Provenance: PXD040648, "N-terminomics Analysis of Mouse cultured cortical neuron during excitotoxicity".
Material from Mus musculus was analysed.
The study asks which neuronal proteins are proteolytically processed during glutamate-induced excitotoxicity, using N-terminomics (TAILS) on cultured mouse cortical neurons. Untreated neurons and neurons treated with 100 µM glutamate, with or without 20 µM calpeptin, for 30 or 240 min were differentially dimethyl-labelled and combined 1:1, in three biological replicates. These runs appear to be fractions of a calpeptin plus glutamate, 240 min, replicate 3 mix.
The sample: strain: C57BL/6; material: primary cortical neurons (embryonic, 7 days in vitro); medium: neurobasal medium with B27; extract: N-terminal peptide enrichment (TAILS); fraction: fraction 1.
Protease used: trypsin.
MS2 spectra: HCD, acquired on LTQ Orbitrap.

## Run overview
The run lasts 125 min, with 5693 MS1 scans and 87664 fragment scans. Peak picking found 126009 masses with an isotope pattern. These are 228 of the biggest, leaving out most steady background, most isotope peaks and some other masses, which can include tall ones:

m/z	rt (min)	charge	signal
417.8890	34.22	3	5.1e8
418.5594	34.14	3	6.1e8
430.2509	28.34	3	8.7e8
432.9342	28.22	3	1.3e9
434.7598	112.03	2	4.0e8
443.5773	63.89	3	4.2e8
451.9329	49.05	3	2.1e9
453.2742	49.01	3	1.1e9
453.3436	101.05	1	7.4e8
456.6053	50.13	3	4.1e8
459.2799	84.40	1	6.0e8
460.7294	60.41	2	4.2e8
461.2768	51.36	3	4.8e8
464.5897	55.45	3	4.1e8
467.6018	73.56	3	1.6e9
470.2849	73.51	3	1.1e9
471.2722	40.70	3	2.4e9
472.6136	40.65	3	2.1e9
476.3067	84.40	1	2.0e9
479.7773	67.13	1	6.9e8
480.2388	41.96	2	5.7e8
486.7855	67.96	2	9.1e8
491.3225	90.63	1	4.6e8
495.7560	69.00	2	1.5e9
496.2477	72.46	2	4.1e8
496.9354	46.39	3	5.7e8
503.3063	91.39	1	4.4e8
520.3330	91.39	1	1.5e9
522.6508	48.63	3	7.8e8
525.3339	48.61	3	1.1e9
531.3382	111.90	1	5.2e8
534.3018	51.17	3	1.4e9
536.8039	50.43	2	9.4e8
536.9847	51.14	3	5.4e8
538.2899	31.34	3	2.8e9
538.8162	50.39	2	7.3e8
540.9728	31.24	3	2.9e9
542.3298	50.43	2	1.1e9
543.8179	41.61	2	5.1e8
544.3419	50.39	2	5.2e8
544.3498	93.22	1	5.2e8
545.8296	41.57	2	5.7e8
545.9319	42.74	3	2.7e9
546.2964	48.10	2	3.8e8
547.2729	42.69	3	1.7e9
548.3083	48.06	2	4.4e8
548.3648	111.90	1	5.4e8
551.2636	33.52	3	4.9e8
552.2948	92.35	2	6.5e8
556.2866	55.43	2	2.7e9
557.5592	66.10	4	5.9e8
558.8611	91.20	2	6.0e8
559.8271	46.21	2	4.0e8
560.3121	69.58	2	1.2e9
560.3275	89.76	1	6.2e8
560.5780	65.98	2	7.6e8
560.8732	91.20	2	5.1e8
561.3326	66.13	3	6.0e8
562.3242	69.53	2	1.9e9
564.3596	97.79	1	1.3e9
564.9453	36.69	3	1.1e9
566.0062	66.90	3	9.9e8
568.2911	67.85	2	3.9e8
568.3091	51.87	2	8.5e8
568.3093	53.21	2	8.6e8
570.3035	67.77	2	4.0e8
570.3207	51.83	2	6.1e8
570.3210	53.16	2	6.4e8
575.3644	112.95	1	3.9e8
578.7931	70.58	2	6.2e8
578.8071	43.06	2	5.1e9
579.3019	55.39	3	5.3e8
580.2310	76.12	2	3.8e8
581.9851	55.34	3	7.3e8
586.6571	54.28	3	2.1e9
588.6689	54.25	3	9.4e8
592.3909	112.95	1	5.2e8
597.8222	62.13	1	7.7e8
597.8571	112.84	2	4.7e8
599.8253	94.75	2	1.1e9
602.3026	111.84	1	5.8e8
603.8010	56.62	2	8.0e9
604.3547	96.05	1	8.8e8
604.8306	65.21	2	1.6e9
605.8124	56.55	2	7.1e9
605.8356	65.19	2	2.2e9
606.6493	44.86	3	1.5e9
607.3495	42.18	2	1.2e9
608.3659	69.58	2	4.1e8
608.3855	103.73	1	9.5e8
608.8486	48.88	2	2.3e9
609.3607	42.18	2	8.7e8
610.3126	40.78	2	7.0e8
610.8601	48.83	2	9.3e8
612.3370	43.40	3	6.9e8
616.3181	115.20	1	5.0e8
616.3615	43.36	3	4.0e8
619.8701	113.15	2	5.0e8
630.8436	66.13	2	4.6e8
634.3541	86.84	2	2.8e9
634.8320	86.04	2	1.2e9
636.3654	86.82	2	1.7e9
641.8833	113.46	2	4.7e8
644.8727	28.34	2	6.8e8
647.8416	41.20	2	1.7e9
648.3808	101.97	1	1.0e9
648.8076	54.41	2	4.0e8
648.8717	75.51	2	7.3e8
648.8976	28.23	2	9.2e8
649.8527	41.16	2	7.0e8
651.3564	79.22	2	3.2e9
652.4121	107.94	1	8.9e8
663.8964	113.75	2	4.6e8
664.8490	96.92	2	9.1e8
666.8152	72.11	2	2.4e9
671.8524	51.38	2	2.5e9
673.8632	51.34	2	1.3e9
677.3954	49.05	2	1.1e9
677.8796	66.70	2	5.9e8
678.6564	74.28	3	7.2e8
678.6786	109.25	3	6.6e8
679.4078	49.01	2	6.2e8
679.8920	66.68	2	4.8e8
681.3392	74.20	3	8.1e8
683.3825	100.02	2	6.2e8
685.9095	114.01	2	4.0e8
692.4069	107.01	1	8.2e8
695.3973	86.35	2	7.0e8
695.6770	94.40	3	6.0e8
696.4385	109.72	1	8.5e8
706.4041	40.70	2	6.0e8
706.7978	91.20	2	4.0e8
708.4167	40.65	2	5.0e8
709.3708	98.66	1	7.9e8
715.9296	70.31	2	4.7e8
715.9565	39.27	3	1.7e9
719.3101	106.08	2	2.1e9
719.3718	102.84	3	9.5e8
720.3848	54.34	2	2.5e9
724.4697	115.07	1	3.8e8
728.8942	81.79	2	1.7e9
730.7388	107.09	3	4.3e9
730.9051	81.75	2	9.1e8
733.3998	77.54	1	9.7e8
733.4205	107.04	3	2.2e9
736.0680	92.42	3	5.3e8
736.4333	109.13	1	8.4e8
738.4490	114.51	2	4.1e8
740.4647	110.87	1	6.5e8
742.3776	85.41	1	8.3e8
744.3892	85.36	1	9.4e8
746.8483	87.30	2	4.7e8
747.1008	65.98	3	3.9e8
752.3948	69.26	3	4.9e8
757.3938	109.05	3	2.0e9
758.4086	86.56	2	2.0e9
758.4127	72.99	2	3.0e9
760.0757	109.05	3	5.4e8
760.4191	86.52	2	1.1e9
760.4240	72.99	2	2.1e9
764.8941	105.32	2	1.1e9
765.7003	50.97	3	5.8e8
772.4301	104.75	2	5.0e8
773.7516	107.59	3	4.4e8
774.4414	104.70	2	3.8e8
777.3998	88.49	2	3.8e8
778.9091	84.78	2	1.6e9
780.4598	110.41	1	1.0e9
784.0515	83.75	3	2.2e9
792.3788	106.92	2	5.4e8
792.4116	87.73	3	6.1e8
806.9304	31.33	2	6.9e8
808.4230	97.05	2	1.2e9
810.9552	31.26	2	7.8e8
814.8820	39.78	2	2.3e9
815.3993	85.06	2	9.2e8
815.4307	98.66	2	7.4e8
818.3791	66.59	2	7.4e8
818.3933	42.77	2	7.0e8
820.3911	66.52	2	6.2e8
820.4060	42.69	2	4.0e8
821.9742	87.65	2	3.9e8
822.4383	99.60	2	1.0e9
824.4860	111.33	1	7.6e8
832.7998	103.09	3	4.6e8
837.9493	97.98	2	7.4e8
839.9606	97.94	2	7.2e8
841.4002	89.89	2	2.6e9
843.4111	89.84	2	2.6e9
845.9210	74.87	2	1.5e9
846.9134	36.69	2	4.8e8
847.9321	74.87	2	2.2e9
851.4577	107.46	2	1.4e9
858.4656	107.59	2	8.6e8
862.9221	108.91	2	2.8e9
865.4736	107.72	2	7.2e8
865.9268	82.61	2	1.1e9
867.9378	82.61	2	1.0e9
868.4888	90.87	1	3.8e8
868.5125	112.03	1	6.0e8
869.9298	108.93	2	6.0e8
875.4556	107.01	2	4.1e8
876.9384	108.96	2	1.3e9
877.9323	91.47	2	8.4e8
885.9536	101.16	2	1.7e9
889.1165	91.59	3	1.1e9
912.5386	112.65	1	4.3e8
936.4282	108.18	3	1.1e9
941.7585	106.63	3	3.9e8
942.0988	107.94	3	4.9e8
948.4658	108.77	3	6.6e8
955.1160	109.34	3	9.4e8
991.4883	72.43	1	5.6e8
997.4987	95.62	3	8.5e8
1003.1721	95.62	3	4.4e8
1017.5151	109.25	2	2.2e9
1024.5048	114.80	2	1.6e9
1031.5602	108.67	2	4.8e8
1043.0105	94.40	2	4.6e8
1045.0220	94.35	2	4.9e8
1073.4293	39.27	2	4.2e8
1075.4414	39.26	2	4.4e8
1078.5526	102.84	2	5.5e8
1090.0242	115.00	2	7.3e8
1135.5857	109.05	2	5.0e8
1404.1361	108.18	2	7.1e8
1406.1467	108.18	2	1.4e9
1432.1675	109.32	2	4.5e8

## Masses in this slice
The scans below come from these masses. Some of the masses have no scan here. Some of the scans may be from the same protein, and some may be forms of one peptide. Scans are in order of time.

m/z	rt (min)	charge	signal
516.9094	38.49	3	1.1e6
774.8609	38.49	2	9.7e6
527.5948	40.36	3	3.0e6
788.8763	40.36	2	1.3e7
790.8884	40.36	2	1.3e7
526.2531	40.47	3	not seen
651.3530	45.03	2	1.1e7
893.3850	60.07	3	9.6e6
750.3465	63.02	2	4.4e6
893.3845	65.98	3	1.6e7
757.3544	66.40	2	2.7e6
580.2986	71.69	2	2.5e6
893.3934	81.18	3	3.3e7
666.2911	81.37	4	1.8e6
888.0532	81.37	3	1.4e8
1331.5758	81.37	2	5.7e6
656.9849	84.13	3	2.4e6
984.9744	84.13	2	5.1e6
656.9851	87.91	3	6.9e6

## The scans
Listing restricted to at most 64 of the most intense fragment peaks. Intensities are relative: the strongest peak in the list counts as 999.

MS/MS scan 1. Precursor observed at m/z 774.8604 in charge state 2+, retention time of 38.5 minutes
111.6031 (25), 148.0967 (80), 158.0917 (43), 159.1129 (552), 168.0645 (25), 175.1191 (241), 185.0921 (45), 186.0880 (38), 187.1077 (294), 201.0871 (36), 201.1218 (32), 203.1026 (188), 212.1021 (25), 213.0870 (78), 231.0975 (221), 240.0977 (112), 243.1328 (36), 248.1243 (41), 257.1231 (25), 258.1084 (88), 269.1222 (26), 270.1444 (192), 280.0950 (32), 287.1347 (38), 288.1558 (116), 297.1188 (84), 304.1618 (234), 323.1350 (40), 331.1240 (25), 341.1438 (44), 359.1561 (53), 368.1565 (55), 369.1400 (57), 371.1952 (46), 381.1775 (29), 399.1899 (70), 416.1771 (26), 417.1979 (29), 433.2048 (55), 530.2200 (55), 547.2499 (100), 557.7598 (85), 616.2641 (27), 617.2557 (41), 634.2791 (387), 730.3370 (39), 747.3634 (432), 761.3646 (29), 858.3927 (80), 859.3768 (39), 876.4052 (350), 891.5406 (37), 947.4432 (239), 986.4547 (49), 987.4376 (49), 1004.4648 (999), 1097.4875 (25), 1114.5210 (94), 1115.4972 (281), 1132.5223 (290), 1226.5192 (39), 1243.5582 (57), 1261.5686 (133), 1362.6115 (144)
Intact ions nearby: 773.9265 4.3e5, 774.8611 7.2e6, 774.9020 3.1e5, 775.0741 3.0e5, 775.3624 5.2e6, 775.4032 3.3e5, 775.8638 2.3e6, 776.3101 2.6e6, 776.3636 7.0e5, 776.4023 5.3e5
Peak labels: y1 = 175.1191 | y2 = 304.1618 | y3 = 433.2048 | y4 = 547.2499 | y5 = 634.2791 | y6 = 747.3634 | y7 = 876.4052 | y8 = 947.4432 | y9 = 1004.4648 | y10 = 1132.5223 | y11 = 1261.5686 | y12 = 1362.6115 | b2 = 187.1077 | b3 = 288.1558 | b4 = 417.1979 | y1-17 = 158.0917 | y2-17 = 287.1347 | y3-17 = 416.1771 | y4-17 = 530.2200 | y5-18 = 616.2641 | y5-17 = 617.2557 | y6-17 = 730.3370 | y7-18 = 858.3927 | y7-17 = 859.3768 | y9-18 = 986.4547 | y9-17 = 987.4376 | y10-18 = 1114.5210 | y10-17 = 1115.4972 | y10-18(2+) = 557.7598 | y11-18 = 1243.5582 | b3-18 = 270.1444 | b4-18 = 399.1899 | a2 = 159.1129 | int(QG) = 186.0880 | int(AE) = 201.0871 | int(VT) = 201.1218 | int(TE-28) = 203.1026 | int(TE-18) = 213.0870 | int(TE) = 231.0975 | int(EQ-18) = 240.0977 | int(EL) = 243.1328 | int(QGA) = 257.1231 | int(EQ) = 258.1084 | int(SNE) = 331.1240 | int(TEQ-18) = 341.1438 | int(TEQ) = 359.1561 | int(GAEL) = 371.1952
Hits:
1) SVTEQGAELSNEER, 0.99

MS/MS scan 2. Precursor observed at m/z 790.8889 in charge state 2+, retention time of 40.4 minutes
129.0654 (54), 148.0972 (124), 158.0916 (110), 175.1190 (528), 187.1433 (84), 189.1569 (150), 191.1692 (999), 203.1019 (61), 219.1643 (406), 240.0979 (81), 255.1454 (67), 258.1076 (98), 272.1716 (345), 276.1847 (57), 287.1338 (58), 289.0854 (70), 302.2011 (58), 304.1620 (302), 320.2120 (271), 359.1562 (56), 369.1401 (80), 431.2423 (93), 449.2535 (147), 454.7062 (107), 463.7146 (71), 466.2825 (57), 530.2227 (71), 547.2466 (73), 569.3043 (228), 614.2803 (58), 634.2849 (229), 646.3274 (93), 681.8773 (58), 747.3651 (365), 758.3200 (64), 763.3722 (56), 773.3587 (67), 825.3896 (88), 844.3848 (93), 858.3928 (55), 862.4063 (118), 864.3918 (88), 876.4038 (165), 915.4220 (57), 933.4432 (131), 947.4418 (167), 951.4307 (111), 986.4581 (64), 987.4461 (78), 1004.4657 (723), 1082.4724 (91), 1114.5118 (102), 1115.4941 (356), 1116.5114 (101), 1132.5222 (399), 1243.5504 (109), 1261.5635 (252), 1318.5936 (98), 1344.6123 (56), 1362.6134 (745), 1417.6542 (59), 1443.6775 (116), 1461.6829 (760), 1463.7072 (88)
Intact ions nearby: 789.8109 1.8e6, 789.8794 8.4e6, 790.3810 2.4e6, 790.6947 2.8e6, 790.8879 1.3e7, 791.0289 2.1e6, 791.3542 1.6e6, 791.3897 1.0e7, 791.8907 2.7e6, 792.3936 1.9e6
Relative to scan 1, the neutral mass is about 32.06 Da heavier. Shared peaks include that scan's y5, y6, y7, y8, y9, y10, y11 and y12. Moved by the same mass: scan 1's b2 to 219.1643, b3 to 320.2120, b4 to 449.2535.
Peak labels: y1 = 175.1190 | y2 = 304.1620 | y4 = 547.2466 | y5 = 634.2849 | y6 = 747.3651 | y7 = 876.4038 | y8 = 947.4418 | y9 = 1004.4657 | y10 = 1132.5222 | y11 = 1261.5635 | y12 = 1362.6134 | y13 = 1461.6829 | b2 = 219.1643 | b3 = 320.2120 | b4 = 449.2535 | y1-17 = 158.0916 | y2-17 = 287.1338 | y4-17 = 530.2227 | y7-18 = 858.3928 | y9-18 = 986.4581 | y9-17 = 987.4461 | y10-18 = 1114.5118 | y10-17 = 1115.4941 | y11-18 = 1243.5504 | y12-18 = 1344.6123 | y13-18 = 1443.6775 | b3-18 = 302.2011 | b4-18 = 431.2423 | a2 = 191.1692 | int(GA) = 129.0654 | int(EQ-18) = 240.0979 | int(EQ) = 258.1076 | int(TEQ) = 359.1562
Hits:
1) (+32.06)-SVTEQGAELSNEER, 0.90

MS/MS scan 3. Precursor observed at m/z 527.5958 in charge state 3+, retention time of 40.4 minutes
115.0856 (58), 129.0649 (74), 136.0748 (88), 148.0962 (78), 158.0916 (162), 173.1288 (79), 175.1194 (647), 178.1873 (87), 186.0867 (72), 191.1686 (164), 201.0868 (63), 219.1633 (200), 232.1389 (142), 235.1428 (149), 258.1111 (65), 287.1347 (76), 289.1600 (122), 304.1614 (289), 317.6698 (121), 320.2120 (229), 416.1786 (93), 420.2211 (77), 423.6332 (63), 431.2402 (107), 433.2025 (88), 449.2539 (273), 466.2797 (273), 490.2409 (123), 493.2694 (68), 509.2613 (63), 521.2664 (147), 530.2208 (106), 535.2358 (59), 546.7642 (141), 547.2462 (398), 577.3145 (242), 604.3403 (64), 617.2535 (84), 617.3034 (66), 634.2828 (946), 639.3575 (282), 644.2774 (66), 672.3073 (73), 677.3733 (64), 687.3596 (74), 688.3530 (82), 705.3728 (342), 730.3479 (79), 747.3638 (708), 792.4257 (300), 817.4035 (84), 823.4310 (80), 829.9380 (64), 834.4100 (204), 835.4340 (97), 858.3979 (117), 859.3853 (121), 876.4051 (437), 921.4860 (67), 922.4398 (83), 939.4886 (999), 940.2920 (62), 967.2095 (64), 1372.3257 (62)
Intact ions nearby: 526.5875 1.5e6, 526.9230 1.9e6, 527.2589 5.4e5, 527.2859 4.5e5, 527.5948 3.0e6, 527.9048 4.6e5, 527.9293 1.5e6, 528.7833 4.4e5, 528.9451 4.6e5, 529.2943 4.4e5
The same neutral mass as scan 2, at another charge and at about the same time. Shared peaks include scan 2's b3, b4, y1, y2, y4, y5, y6 and y7.
Peak labels: y1 = 175.1194 | y2 = 304.1614 | y3 = 433.2025 | y4 = 547.2462 | y5 = 634.2828 | y6 = 747.3638 | y7 = 876.4051 | b2 = 219.1633 | b3 = 320.2120 | b4 = 449.2539 | b5 = 577.3145 | b7 = 705.3728 | b8 = 834.4100 | y1-17 = 158.0916 | y2-17 = 287.1347 | y3-17 = 416.1786 | y4-17 = 530.2208 | y5-17 = 617.2535 | y7-18 = 858.3979 | y7-17 = 859.3853 | b4-18 = 431.2402 | b6-17 = 617.3034 | b7-18 = 687.3596 | b7-17 = 688.3530 | a2 = 191.1686 | a7 = 677.3733 | int(GA) = 129.0649 | int(QG) = 186.0867 | int(AE) = 201.0868
Hits:
1) (+32.06)-SVTEQGAELSNEER, 0.90

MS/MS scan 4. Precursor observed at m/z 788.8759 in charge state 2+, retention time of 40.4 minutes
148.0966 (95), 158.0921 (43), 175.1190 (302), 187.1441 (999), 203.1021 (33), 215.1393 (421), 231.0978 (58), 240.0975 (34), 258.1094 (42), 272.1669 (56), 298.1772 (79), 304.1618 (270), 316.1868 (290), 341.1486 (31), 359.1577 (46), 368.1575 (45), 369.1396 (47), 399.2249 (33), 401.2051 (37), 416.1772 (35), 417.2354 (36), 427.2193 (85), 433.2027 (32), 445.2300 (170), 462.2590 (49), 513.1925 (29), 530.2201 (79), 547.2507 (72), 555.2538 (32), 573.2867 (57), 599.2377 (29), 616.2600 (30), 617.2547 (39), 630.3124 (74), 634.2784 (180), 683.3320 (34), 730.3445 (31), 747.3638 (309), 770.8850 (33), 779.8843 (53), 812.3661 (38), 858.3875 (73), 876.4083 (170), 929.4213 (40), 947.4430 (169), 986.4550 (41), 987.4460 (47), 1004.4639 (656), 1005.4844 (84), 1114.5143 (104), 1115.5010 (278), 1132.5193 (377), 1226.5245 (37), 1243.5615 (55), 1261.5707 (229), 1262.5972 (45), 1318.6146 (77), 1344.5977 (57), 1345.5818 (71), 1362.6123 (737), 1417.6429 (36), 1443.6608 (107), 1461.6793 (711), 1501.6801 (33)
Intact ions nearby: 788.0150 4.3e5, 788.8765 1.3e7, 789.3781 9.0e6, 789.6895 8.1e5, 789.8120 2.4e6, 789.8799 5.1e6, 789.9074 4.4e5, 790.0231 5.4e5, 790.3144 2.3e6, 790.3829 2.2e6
Compared with scan 1, this peptide measures about 28.03 Da heavier. Recurring here: that scan's y5, y6, y7, y8, y9, y10, y11 and y12. Moved by the same mass: that scan's b2 to 215.1393, b3 to 316.1868, b4 to 445.2300.
Peak labels: y1 = 175.1190 | y2 = 304.1618 | y3 = 433.2027 | y4 = 547.2507 | y5 = 634.2784 | y6 = 747.3638 | y7 = 876.4083 | y8 = 947.4430 | y9 = 1004.4639 | y10 = 1132.5193 | y11 = 1261.5707 | y12 = 1362.6123 | y13 = 1461.6793 | b2 = 215.1393 | b3 = 316.1868 | b4 = 445.2300 | b5 = 573.2867 | b6 = 630.3124 | y1-17 = 158.0921 | y3-17 = 416.1772 | y4-17 = 530.2201 | y5-17 = 617.2547 | y7-18 = 858.3875 | y9-18 = 986.4550 | y9-17 = 987.4460 | y10-18 = 1114.5143 | y10-17 = 1115.5010 | y11-18 = 1243.5615 | y12-18 = 1344.5977 | y12-17 = 1345.5818 | y13-18 = 1443.6608 | b3-18 = 298.1772 | b4-18 = 427.2193 | b7-18 = 683.3320 | a2 = 187.1441 | a4 = 417.2354 | int(TE-28) = 203.1021 | int(TE) = 231.0978 | int(EQ-18) = 240.0975 | int(EQ) = 258.1094 | int(TEQ-18) = 341.1486 | int(TEQ) = 359.1577 | int(AELS) = 401.2051
Hits:
1) (+28.03)-SVTEQGAELSNEER, 0.90

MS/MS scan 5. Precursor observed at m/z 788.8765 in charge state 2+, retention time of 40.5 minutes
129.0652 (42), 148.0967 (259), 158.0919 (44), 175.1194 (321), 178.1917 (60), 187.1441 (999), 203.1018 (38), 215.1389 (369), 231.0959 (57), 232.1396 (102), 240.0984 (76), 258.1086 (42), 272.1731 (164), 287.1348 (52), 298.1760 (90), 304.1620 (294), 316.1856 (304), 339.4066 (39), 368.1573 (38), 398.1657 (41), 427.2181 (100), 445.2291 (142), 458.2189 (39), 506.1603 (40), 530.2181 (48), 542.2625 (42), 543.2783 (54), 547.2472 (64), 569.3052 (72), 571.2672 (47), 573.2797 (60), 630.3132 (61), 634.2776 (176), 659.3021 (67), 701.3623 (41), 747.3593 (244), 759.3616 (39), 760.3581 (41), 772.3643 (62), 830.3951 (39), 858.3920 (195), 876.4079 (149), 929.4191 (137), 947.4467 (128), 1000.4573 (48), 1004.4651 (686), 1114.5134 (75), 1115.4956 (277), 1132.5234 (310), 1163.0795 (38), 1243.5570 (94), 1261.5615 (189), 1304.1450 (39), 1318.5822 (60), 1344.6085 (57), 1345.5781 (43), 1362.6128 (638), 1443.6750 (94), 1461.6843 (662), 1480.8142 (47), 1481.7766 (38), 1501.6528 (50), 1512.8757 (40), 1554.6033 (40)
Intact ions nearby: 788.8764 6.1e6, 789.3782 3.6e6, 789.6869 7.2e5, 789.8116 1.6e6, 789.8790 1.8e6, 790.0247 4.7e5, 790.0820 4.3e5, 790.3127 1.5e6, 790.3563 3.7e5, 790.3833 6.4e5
Same precursor as scan 4 and at about the same time. Shared peaks include that scan's y6, y7, y8, y9, y10, y11, y12 and y13.
Peak labels: y1 = 175.1194 | y2 = 304.1620 | y4 = 547.2472 | y5 = 634.2776 | y6 = 747.3593 | y7 = 876.4079 | y8 = 947.4467 | y9 = 1004.4651 | y10 = 1132.5234 | y11 = 1261.5615 | y12 = 1362.6128 | y13 = 1461.6843 | b2 = 215.1389 | b3 = 316.1856 | b4 = 445.2291 | b5 = 573.2797 | b6 = 630.3132 | b8 = 830.3951 | y1-17 = 158.0919 | y2-17 = 287.1348 | y4-17 = 530.2181 | y7-18 = 858.3920 | y10-18 = 1114.5134 | y10-17 = 1115.4956 | y11-18 = 1243.5570 | y12-18 = 1344.6085 | y12-17 = 1345.5781 | y13-18 = 1443.6750 | b3-18 = 298.1760 | b4-18 = 427.2181 | a2 = 187.1441 | int(GA) = 129.0652 | int(TE-28) = 203.1018 | int(TE) = 231.0959 | int(EQ-18) = 240.0984 | int(EQ) = 258.1086
Hits:
1) (+28.03)-SVTEQGAELSNEER, 0.90

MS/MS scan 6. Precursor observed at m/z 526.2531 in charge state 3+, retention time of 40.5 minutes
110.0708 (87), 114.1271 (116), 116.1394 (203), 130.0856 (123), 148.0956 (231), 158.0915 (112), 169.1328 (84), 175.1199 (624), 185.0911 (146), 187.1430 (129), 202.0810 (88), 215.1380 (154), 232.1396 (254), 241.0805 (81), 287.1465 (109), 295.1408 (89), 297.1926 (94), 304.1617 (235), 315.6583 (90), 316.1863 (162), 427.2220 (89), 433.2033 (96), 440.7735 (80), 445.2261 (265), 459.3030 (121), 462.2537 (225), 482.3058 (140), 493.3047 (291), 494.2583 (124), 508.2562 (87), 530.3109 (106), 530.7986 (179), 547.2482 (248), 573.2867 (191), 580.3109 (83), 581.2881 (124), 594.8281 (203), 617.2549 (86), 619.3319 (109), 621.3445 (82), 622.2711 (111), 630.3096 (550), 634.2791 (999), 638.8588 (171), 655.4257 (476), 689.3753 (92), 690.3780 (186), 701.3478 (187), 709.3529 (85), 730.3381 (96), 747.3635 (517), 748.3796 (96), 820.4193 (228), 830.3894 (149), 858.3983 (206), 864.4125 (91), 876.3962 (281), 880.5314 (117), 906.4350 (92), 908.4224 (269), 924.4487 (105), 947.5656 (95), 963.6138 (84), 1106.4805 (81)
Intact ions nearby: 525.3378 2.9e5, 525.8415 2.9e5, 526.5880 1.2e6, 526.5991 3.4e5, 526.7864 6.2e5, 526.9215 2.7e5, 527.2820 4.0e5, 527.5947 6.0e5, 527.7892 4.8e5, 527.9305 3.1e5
The same neutral mass as scan 4, in a different charge state and at about the same time. The peaks in common include that scan's b6, y1, y2, y3, y4, y5, y6 and y7.
Peak labels: y1 = 175.1199 | y2 = 304.1617 | y3 = 433.2033 | y4 = 547.2482 | y5 = 634.2791 | y6 = 747.3635 | y7 = 876.3962 | b2 = 215.1380 | b3 = 316.1863 | b4 = 445.2261 | b5 = 573.2867 | b6 = 630.3096 | b7 = 701.3478 | b8 = 830.3894 | y1-17 = 158.0915 | y5-17 = 617.2549 | y6-17 = 730.3381 | y7-18 = 858.3983 | b4-18 = 427.2220 | a2 = 187.1430 | int(SN) = 202.0810
Hits:
1) (+28.03)-SVTEQGAELSNEER, 0.90

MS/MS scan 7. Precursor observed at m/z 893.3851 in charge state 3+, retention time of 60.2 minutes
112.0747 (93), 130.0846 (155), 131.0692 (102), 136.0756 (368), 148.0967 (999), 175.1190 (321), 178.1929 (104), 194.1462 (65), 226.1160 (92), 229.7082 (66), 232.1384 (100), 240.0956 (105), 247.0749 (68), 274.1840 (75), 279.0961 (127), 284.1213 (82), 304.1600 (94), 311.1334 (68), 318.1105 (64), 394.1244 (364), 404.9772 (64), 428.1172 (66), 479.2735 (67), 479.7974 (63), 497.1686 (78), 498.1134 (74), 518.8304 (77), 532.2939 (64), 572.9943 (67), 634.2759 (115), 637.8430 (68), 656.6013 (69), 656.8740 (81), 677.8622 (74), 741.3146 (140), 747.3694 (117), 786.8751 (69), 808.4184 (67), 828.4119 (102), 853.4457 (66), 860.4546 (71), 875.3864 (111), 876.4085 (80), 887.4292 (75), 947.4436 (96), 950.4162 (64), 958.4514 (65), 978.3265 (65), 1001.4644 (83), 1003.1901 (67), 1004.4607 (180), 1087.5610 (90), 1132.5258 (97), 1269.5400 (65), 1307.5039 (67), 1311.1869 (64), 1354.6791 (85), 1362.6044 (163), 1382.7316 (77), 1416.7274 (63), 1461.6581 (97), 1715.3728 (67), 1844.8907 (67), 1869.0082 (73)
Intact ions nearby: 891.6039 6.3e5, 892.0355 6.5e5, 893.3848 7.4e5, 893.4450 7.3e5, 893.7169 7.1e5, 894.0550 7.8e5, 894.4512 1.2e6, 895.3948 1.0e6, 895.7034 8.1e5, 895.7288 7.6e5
Peak labels: nothing assigned
Hits: no peptide assigned

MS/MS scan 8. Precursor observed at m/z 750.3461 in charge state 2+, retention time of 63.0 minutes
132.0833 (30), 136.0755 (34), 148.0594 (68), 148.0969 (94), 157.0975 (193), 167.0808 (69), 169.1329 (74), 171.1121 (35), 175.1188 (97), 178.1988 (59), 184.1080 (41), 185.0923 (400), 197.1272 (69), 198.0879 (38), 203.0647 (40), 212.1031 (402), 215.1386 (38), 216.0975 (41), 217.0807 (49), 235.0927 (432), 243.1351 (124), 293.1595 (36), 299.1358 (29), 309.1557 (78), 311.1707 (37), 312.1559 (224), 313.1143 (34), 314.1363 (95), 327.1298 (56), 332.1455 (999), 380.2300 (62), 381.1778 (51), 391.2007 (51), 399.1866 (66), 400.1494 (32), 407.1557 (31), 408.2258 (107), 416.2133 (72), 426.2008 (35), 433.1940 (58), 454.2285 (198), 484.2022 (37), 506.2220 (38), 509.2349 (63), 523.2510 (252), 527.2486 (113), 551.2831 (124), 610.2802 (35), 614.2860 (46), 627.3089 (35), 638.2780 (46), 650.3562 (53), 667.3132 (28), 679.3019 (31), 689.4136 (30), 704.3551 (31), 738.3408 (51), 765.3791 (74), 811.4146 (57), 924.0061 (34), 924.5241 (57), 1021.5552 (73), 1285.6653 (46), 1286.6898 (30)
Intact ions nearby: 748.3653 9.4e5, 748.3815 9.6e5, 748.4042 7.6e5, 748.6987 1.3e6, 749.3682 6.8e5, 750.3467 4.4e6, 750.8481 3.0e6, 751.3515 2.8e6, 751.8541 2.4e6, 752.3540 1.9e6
Peak labels: nothing assigned
Hits: no reliable match

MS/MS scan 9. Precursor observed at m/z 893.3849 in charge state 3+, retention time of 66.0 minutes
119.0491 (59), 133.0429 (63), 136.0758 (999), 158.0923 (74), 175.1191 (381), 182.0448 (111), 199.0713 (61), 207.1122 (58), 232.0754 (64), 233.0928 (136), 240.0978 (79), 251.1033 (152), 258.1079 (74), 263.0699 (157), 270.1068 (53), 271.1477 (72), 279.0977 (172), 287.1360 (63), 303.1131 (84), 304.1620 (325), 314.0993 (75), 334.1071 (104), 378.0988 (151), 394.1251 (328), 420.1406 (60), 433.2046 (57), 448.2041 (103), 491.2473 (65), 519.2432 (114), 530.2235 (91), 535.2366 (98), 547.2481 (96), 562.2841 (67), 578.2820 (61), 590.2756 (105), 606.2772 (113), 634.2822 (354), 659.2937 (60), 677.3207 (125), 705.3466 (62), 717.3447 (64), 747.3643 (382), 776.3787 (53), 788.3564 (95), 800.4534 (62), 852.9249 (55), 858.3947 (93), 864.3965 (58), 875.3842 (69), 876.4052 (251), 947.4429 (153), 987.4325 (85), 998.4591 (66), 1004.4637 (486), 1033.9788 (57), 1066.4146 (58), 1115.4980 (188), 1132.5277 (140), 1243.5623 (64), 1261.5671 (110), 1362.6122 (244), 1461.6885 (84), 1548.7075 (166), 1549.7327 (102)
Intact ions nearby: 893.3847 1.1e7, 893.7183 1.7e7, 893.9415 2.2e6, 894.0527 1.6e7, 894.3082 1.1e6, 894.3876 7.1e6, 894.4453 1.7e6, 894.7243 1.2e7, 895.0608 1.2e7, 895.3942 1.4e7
Compared with scan 5, this peptide measures about 1101.39 Da heavier. The peaks in common include scan 5's y6, y7, y8, y9, y10, y11, y12 and y13.
Peak labels: y1 = 175.1191 | y2 = 304.1620 | y3 = 433.2046 | y4 = 547.2481 | y5 = 634.2822 | y6 = 747.3643 | y7 = 876.4052 | y8 = 947.4429 | y9 = 1004.4637 | y10 = 1132.5277 | y11 = 1261.5671 | y12 = 1362.6122 | y13 = 1461.6885 | y14 = 1548.7075 | y15(2+) = 852.9249 | y17(2+) = 998.4591 | y18(2+) = 1033.9788 | b2 = 279.0977 | b3 = 394.1251 | y1-17 = 158.0923 | y2-17 = 287.1360 | y4-17 = 530.2235 | y7-18 = 858.3947 | y9-17 = 987.4325 | y10-17 = 1115.4980 | y11-18 = 1243.5623 | a2 = 251.1033 | int(AC(+57.02)) = 232.0754 | int(EQ-18) = 240.0978 | int(EQ) = 258.1079 | int(DM(+15.99)) = 263.0699 | int(AAC(+57.02)) = 303.1131 | int(DM(+15.99)A) = 334.1071 | int(DDM(+15.99)) = 378.0988 | int(C(+57.02)MK(+28.03)) = 448.2041 | int(AC(+57.02)MK(+28.03)) = 519.2432 | int(C(+57.02)MK(+28.03)S) = 535.2366 | immonium C(cam) = 133.0429 | immonium Y = 136.0758
Hits:
1) YDDM(+15.99)AAC(+57.02)MK(+28.03)SVTEQGAELSNEER, 0.90

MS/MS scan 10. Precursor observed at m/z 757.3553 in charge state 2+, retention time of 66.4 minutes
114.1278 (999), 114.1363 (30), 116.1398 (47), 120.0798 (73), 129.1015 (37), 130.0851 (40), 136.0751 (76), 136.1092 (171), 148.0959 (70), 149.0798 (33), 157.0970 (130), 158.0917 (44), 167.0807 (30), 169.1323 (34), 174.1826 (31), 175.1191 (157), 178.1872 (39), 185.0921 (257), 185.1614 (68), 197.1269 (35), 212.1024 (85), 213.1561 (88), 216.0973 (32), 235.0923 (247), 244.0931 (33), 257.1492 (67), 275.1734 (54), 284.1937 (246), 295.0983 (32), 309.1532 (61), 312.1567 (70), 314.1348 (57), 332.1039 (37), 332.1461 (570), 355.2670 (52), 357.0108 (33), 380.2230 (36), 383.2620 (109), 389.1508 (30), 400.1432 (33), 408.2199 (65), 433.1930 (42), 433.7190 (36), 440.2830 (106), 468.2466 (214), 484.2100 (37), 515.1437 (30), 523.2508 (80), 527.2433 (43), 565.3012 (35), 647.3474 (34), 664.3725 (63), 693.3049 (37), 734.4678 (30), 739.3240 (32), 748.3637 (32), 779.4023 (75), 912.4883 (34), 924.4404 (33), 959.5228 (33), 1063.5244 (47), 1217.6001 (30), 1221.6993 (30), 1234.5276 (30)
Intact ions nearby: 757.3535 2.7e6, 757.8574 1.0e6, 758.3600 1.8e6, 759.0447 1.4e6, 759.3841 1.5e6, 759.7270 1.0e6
Peak labels: y2 = 235.0923 | y3 = 332.1461 | y4 = 433.1930 | b2 = 257.1492 | b4 = 468.2466 | b5 = 565.3012 | b6 = 664.3725 | b7 = 779.4023 | y3-18 = 314.1348 | b6-17 = 647.3474 | b10-18 = 1063.5244 | a1 = 114.1278 | precursor-18(2+) = 748.3637 | int(PS-28) = 157.0970 | int(PS-18) = 167.0807 | int(PV-28) = 169.1323 | int(PS) = 185.0921 | int(PV) = 197.1269 | int(PN) = 212.1024 | int(SQ) = 216.0973 | int(PVD) = 312.1567 | int(PNPVD) = 523.2508 | int(PVDSQ) = 527.2433
Hits:
1) (+28.03)-IDPNPVDSQSTPSE, 0.90

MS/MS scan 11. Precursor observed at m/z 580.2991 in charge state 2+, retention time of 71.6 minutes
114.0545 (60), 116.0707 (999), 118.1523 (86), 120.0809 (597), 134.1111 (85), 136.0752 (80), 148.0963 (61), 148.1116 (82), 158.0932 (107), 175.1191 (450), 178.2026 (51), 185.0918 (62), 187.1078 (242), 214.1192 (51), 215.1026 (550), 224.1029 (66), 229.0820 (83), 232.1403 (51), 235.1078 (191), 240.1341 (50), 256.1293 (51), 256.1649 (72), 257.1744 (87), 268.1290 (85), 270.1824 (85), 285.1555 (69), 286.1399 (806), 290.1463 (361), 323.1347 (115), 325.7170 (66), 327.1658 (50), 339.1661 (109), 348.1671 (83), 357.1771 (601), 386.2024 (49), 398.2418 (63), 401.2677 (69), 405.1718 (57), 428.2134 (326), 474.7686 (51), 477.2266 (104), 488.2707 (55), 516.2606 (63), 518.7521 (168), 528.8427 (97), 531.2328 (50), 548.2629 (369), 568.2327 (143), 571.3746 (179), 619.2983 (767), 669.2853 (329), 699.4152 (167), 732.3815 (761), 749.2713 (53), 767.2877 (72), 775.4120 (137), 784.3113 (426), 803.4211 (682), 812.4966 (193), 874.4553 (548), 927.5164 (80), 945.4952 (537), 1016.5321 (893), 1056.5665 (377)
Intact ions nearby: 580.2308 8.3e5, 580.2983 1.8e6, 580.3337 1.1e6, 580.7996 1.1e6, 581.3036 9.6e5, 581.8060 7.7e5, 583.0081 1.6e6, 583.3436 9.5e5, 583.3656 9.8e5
Peak labels: y1 = 175.1191 | y2 = 232.1403 | y4 = 477.2266 | y5 = 548.2629 | y6 = 619.2983 | y7 = 732.3815 | y8 = 803.4211 | y9 = 874.4553 | y10 = 945.4952 | y11 = 1016.5321 | b2 = 215.1026 | b3 = 286.1399 | b4 = 357.1771 | b5 = 428.2134 | y1-17 = 158.0932 | y5-17 = 531.2328 | b3-18 = 268.1290 | b4-18 = 339.1661 | a1 = 116.0707 | a2 = 187.1078 | int(AAA) = 214.1192 | int(AAL) = 256.1649 | int(AAAA) = 285.1555
Hits:
1) (+28.03)-DAAAALAAMNGR, 0.90

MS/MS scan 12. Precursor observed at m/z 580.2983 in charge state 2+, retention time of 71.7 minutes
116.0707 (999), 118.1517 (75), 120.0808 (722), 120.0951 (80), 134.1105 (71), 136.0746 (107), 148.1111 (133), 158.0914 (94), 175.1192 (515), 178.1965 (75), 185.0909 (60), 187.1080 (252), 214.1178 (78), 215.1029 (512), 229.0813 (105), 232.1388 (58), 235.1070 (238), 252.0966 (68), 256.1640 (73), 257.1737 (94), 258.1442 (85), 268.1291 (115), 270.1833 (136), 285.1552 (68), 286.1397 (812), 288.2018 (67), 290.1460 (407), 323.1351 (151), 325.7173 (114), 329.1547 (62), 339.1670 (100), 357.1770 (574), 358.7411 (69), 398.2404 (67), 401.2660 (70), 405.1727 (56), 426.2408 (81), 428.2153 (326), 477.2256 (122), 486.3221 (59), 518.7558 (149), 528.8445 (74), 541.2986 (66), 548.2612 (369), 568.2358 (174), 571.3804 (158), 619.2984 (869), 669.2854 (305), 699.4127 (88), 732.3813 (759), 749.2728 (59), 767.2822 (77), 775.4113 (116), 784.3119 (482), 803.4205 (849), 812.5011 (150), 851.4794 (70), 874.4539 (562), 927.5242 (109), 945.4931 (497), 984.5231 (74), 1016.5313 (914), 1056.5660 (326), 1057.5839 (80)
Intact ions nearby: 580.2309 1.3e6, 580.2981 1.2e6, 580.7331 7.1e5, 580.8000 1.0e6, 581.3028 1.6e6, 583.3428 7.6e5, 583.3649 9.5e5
The same precursor as scan 11 and at about the same time. Shared peaks include that scan's y4, y5, y6, y7, y8, y9, y10 and y11.
Peak labels: y1 = 175.1192 | y2 = 232.1388 | y4 = 477.2256 | y5 = 548.2612 | y6 = 619.2984 | y7 = 732.3813 | y8 = 803.4205 | y9 = 874.4539 | y10 = 945.4931 | y11 = 1016.5313 | b2 = 215.1029 | b3 = 286.1397 | b4 = 357.1770 | b5 = 428.2153 | b6 = 541.2986 | y1-17 = 158.0914 | y3-17 = 329.1547 | b3-18 = 268.1291 | b4-18 = 339.1670 | a1 = 116.0707 | a2 = 187.1080 | a3 = 258.1442 | int(AAA) = 214.1178 | int(AAL) = 256.1640 | int(AAAA) = 285.1552
Hits:
1) (+28.03)-DAAAALAAMNGR, 0.90

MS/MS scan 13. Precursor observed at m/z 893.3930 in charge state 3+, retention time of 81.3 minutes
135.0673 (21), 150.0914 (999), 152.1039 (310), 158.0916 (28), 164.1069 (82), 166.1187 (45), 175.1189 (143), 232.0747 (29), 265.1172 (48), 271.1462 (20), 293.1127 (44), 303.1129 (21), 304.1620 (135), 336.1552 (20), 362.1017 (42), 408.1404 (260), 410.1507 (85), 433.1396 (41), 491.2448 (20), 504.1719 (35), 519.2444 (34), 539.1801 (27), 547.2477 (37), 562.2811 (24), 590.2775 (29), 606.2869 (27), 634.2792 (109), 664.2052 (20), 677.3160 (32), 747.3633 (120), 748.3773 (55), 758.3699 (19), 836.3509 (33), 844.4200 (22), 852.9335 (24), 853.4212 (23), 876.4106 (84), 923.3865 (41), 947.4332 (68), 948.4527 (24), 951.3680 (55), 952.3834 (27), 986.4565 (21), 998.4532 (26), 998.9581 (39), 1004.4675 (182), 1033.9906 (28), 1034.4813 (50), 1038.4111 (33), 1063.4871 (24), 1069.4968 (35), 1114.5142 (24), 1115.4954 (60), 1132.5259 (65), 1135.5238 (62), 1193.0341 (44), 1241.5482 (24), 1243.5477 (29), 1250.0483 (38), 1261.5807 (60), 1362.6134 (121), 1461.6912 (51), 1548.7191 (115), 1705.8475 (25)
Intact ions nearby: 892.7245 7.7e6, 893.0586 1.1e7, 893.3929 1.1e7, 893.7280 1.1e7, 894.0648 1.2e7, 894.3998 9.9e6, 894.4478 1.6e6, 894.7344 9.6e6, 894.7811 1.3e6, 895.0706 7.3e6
The same precursor as scan 9, but 15 min later. The peaks in common include scan 9's y10, y11, y12, y13, y14, y15(2+), y17(2+) and y18(2+).
Peak labels: y1 = 175.1189 | y2 = 304.1620 | y4 = 547.2477 | y5 = 634.2792 | y6 = 747.3633 | y7 = 876.4106 | y8 = 947.4332 | y9 = 1004.4675 | y10 = 1132.5259 | y11 = 1261.5807 | y12 = 1362.6134 | y13 = 1461.6912 | y14 = 1548.7191 | y15(2+) = 852.9335 | y17(2+) = 998.4532 | y18(2+) = 1033.9906 | y19(2+) = 1069.4968 | y1-17 = 158.0916 | y9-18 = 986.4565 | y10-18 = 1114.5142 | y10-17 = 1115.4954 | y11-18 = 1243.5477 | y15-17(2+) = 844.4200 | int(AAC(+57.02)) = 303.1129 | int(AC(+57.02)MK(+28.03)) = 519.2444 | y17(2+) iso1 = 998.9581
Hits:
1) YDDM(+15.99)AAC(+57.02)MK(+28.03)SVTEQGAELSNEER, 0.90

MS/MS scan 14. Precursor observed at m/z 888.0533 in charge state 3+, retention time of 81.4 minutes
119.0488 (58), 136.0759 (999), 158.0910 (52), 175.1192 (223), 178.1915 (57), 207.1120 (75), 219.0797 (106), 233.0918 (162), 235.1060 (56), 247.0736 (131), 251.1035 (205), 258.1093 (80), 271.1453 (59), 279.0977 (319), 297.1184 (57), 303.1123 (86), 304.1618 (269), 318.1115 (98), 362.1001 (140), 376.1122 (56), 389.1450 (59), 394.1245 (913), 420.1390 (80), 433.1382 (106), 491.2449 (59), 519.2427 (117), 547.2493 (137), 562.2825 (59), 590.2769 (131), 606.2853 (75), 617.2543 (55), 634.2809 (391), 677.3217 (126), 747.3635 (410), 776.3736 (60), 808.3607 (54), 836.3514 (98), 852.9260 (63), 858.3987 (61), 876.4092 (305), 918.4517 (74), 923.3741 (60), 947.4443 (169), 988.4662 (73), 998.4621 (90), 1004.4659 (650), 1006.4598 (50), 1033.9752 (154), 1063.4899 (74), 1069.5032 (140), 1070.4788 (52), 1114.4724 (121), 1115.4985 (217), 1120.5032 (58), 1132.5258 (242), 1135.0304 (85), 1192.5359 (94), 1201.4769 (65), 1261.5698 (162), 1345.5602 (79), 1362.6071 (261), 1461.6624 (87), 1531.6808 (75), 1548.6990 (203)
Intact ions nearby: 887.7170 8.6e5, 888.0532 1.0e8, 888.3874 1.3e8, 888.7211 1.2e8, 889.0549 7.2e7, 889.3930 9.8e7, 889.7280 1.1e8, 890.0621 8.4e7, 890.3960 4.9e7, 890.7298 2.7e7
Compared with scan 9, this peptide measures about 15.99 Da lighter. The peaks in common include scan 9's y9, y10, y11, y12, y14, y15(2+), y17(2+) and y18(2+).
Peak labels: y1 = 175.1192 | y2 = 304.1618 | y4 = 547.2493 | y5 = 634.2809 | y6 = 747.3635 | y7 = 876.4092 | y8 = 947.4443 | y9 = 1004.4659 | y10 = 1132.5258 | y11 = 1261.5698 | y12 = 1362.6071 | y14 = 1548.6990 | y15(2+) = 852.9260 | y16(2+) = 918.4517 | y17(2+) = 998.4621 | y18(2+) = 1033.9752 | y19(2+) = 1069.5032 | y20(2+) = 1135.0304 | y21(2+) = 1192.5359 | b2 = 279.0977 | b3 = 394.1245 | b10 = 1201.4769 | y1-17 = 158.0910 | y5-17 = 617.2543 | y7-18 = 858.3987 | y14-17 = 1531.6808 | b3-18 = 376.1122 | a2 = 251.1035 | int(DM-28) = 219.0797 | int(DM) = 247.0736 | int(EQ) = 258.1093 | int(AAC(+57.02)) = 303.1123 | int(DMA) = 318.1115 | int(DDM) = 362.1001 | int(DDMA) = 433.1382 | int(AC(+57.02)MK(+28.03)) = 519.2427 | immonium Y = 136.0759
Hits:
1) YDDMAAC(+57.02)MK(+28.03)SVTEQGAELSNEER, 0.90

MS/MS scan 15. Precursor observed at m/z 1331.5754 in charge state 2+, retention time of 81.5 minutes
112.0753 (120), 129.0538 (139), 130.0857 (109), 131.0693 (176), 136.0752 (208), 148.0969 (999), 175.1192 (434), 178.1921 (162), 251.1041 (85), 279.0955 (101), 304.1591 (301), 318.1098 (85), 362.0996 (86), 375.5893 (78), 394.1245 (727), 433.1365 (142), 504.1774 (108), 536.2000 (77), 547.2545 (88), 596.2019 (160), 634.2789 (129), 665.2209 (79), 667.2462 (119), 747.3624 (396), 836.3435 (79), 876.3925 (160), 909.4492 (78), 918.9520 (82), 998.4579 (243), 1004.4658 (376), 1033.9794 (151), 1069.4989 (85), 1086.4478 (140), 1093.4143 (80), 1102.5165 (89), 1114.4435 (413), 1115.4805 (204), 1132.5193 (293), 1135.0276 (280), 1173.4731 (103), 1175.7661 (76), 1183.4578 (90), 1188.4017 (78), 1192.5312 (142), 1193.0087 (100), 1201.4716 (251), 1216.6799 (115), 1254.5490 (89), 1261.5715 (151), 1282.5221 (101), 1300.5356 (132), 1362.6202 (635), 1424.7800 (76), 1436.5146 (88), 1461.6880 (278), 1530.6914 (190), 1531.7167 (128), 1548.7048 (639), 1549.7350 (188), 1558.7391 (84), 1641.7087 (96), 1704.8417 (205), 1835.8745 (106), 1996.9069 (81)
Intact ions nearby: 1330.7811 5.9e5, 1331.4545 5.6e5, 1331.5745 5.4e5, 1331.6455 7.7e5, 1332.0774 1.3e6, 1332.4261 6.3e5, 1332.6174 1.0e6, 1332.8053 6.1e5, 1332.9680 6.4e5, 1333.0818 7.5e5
The same neutral mass as scan 14, in a different charge state and at about the same time. Recurring here: that scan's y11, y12, y14, y17(2+), y18(2+), y19(2+), y20(2+) and y21(2+).
Peak labels: y1 = 175.1192 | y2 = 304.1591 | y4 = 547.2545 | y5 = 634.2789 | y6 = 747.3624 | y9 = 1004.4658 | y10 = 1132.5193 | y11 = 1261.5715 | y12 = 1362.6202 | y13 = 1461.6880 | y14 = 1548.7048 | y15 = 1704.8417 | y16 = 1835.8745 | y17(2+) = 998.4579 | y18(2+) = 1033.9794 | y19(2+) = 1069.4989 | y20(2+) = 1135.0276 | y21(2+) = 1192.5312 | b2 = 279.0955 | b3 = 394.1245 | b5 = 596.2019 | b6 = 667.2462 | b9 = 1114.4435 | b10 = 1201.4716 | b11 = 1300.5356 | b20(2+) = 1115.4805 | y14-18 = 1530.6914 | y16-18(2+) = 909.4492 | b10-18 = 1183.4578 | b11-18 = 1282.5221 | a2 = 251.1041 | a9 = 1086.4478 | a10 = 1173.4731 | int(DMA) = 318.1098 | int(DDM) = 362.0996 | int(DDMA) = 433.1365 | immonium Y = 136.0752
Hits:
1) YDDMAAC(+57.02)MK(+28.03)SVTEQGAELSNEER, 0.90

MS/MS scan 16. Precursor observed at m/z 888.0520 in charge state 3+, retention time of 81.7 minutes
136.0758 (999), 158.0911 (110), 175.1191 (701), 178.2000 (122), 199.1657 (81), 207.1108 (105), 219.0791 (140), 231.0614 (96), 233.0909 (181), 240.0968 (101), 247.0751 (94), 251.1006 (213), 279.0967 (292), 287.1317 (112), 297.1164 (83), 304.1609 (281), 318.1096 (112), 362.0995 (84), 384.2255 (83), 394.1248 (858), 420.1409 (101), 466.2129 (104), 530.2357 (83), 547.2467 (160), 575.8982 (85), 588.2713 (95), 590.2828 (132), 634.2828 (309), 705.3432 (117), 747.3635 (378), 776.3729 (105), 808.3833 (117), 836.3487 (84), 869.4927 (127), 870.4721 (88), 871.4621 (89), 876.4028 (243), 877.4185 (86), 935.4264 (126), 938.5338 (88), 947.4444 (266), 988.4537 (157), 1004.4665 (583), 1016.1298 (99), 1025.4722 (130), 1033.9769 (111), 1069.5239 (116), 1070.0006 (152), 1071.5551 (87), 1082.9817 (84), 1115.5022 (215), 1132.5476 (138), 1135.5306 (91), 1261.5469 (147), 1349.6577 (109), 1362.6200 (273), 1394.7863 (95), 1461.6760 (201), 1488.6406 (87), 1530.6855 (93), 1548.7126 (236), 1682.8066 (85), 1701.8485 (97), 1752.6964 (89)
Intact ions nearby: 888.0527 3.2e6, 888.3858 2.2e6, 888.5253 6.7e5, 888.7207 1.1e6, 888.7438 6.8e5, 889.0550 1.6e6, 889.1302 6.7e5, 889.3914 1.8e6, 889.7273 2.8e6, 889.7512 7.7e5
Peak labels: nothing assigned
Hits: unknown

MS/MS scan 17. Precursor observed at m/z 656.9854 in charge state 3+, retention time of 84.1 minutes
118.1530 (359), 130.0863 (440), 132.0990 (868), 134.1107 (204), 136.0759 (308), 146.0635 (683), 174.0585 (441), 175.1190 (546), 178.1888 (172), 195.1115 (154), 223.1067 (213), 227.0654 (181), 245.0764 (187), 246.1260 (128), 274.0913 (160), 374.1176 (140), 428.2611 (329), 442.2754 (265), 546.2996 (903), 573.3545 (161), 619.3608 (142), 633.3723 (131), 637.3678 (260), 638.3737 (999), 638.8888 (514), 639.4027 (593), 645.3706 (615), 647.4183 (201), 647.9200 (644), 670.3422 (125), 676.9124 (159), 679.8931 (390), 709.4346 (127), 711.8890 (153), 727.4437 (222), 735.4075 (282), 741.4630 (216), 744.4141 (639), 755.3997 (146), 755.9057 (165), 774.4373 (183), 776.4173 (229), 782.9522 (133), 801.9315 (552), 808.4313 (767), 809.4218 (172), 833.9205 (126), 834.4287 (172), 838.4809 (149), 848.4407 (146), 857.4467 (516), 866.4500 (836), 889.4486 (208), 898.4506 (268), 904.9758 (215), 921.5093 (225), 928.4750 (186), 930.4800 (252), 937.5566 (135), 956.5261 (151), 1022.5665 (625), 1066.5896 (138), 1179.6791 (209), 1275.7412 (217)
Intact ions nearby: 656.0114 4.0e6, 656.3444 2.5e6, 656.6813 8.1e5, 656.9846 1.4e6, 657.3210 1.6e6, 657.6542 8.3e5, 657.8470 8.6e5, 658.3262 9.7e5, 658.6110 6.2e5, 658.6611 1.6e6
Peak labels: y1 = 175.1190 | y5 = 546.2996 | y6 = 645.3706 | y7 = 808.4313 | y8 = 921.5093 | y9 = 1022.5665 | immonium Y = 136.0759
Hits:
1) M(+15.99)EDDGQPRTLYVGNLSR via the M+2 peak, 0.90

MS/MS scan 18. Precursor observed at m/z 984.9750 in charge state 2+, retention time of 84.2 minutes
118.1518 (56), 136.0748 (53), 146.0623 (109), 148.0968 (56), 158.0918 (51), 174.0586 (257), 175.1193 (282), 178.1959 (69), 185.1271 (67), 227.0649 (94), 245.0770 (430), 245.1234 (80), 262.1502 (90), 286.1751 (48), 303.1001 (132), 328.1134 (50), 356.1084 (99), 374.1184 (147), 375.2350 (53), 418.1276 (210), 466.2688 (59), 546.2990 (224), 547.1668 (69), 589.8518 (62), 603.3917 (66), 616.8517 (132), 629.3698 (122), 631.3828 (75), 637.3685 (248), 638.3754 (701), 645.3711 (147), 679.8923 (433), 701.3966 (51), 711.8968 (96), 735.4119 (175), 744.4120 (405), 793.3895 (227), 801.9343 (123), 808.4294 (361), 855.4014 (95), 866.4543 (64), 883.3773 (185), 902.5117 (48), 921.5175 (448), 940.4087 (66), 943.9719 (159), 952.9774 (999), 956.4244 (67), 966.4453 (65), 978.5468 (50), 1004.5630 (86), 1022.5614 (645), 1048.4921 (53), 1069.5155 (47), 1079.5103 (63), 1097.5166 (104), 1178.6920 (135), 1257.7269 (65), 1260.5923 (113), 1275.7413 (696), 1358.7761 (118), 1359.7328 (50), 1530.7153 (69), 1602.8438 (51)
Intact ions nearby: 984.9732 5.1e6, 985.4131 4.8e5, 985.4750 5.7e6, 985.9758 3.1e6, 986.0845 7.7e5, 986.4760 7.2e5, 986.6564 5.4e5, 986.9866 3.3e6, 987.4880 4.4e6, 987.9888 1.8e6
Peak labels: y1 = 175.1193 | y2 = 262.1502 | y3 = 375.2350 | y5 = 546.2990 | y6 = 645.3711 | y7 = 808.4294 | y8 = 921.5175 | y9 = 1022.5614 | y1-17 = 158.0918 | y2-17 = 245.1234 | y9-18 = 1004.5630 | b3-64 = 328.1134 | immonium Y = 136.0748
Hits:
1) M(+15.99)EDDGQPRTLYVGNLSR via the M+2 peak, 0.99

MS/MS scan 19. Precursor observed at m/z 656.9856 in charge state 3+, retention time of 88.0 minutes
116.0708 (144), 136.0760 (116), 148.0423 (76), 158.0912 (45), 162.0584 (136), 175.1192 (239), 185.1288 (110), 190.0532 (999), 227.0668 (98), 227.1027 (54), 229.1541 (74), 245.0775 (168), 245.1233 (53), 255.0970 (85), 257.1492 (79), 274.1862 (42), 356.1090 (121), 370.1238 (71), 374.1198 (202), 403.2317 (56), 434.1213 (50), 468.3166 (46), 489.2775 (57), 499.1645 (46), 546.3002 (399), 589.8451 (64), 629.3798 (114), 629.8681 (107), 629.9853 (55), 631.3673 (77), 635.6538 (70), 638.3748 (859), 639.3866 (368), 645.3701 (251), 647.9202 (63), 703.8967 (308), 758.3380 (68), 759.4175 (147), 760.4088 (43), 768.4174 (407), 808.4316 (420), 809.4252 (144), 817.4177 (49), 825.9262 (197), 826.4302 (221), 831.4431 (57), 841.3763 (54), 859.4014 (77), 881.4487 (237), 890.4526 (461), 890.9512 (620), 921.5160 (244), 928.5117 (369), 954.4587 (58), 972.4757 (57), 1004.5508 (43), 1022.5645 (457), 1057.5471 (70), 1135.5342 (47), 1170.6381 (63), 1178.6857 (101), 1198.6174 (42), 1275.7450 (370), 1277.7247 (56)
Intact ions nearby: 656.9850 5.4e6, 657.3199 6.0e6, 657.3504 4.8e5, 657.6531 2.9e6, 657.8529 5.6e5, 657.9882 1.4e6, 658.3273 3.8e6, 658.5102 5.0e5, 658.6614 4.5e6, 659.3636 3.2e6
Peak labels: y1 = 175.1192 | y4 = 489.2775 | y5 = 546.3002 | y6 = 645.3701 | y7 = 808.4316 | y8 = 921.5160 | y9 = 1022.5645 | y1-17 = 158.0912 | y2-17 = 245.1233 | y9-18 = 1004.5508 | immonium Y = 136.0760
Hits:
1) M(+15.99)EDDGQPRTLYVGNLSR via the M+2 peak, 0.99

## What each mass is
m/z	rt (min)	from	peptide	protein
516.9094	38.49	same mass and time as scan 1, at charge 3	SVTEQGAELSNEER	Ywhaz
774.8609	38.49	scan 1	SVTEQGAELSNEER	Ywhaz
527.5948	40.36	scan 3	(+32.06)-SVTEQGAELSNEER	Ywhaz
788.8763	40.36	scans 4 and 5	(+28.03)-SVTEQGAELSNEER	Ywhaz
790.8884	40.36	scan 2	(+32.06)-SVTEQGAELSNEER	Ywhaz
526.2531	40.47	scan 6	(+28.03)-SVTEQGAELSNEER	Ywhaz
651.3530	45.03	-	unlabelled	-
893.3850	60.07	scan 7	unlabelled	-
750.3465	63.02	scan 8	unlabelled	-
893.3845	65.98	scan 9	YDDM(+15.99)AAC(+57.02)MK(+28.03)SVTEQGAELSNEER	Ywhaz
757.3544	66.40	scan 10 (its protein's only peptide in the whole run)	(+28.03)-IDPNPVDSQSTPSE	Tiprl (rests on one peptide)
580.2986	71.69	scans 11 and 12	(+28.03)-DAAAALAAMNGR	Tial1
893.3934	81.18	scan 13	YDDM(+15.99)AAC(+57.02)MK(+28.03)SVTEQGAELSNEER	Ywhaz
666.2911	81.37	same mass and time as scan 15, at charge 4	YDDMAAC(+57.02)MK(+28.03)SVTEQGAELSNEER	Ywhaz
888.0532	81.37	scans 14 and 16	YDDMAAC(+57.02)MK(+28.03)SVTEQGAELSNEER	Ywhaz
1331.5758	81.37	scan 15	YDDMAAC(+57.02)MK(+28.03)SVTEQGAELSNEER	Ywhaz
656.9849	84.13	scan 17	M(+15.99)EDDGQPRTLYVGNLSR via the M+2 peak	Tial1
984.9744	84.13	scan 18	M(+15.99)EDDGQPRTLYVGNLSR via the M+2 peak	Tial1
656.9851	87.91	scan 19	M(+15.99)EDDGQPRTLYVGNLSR via the M+2 peak	Tial1

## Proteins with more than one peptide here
- Scans 1, 2, 3, 4, 5, 6, 9, 13, 14 and 15: 2 peptides of 14-3-3 protein zeta/delta (Ywhaz, P63101). These scans cover residues 19-41 of its 245 residues.
- Scans 11, 12, 17, 18 and 19: 2 peptides of Nucleolysin TIAR (Tial1, P70318). These scans cover residues 2-18 and 77-88 of its 392 residues.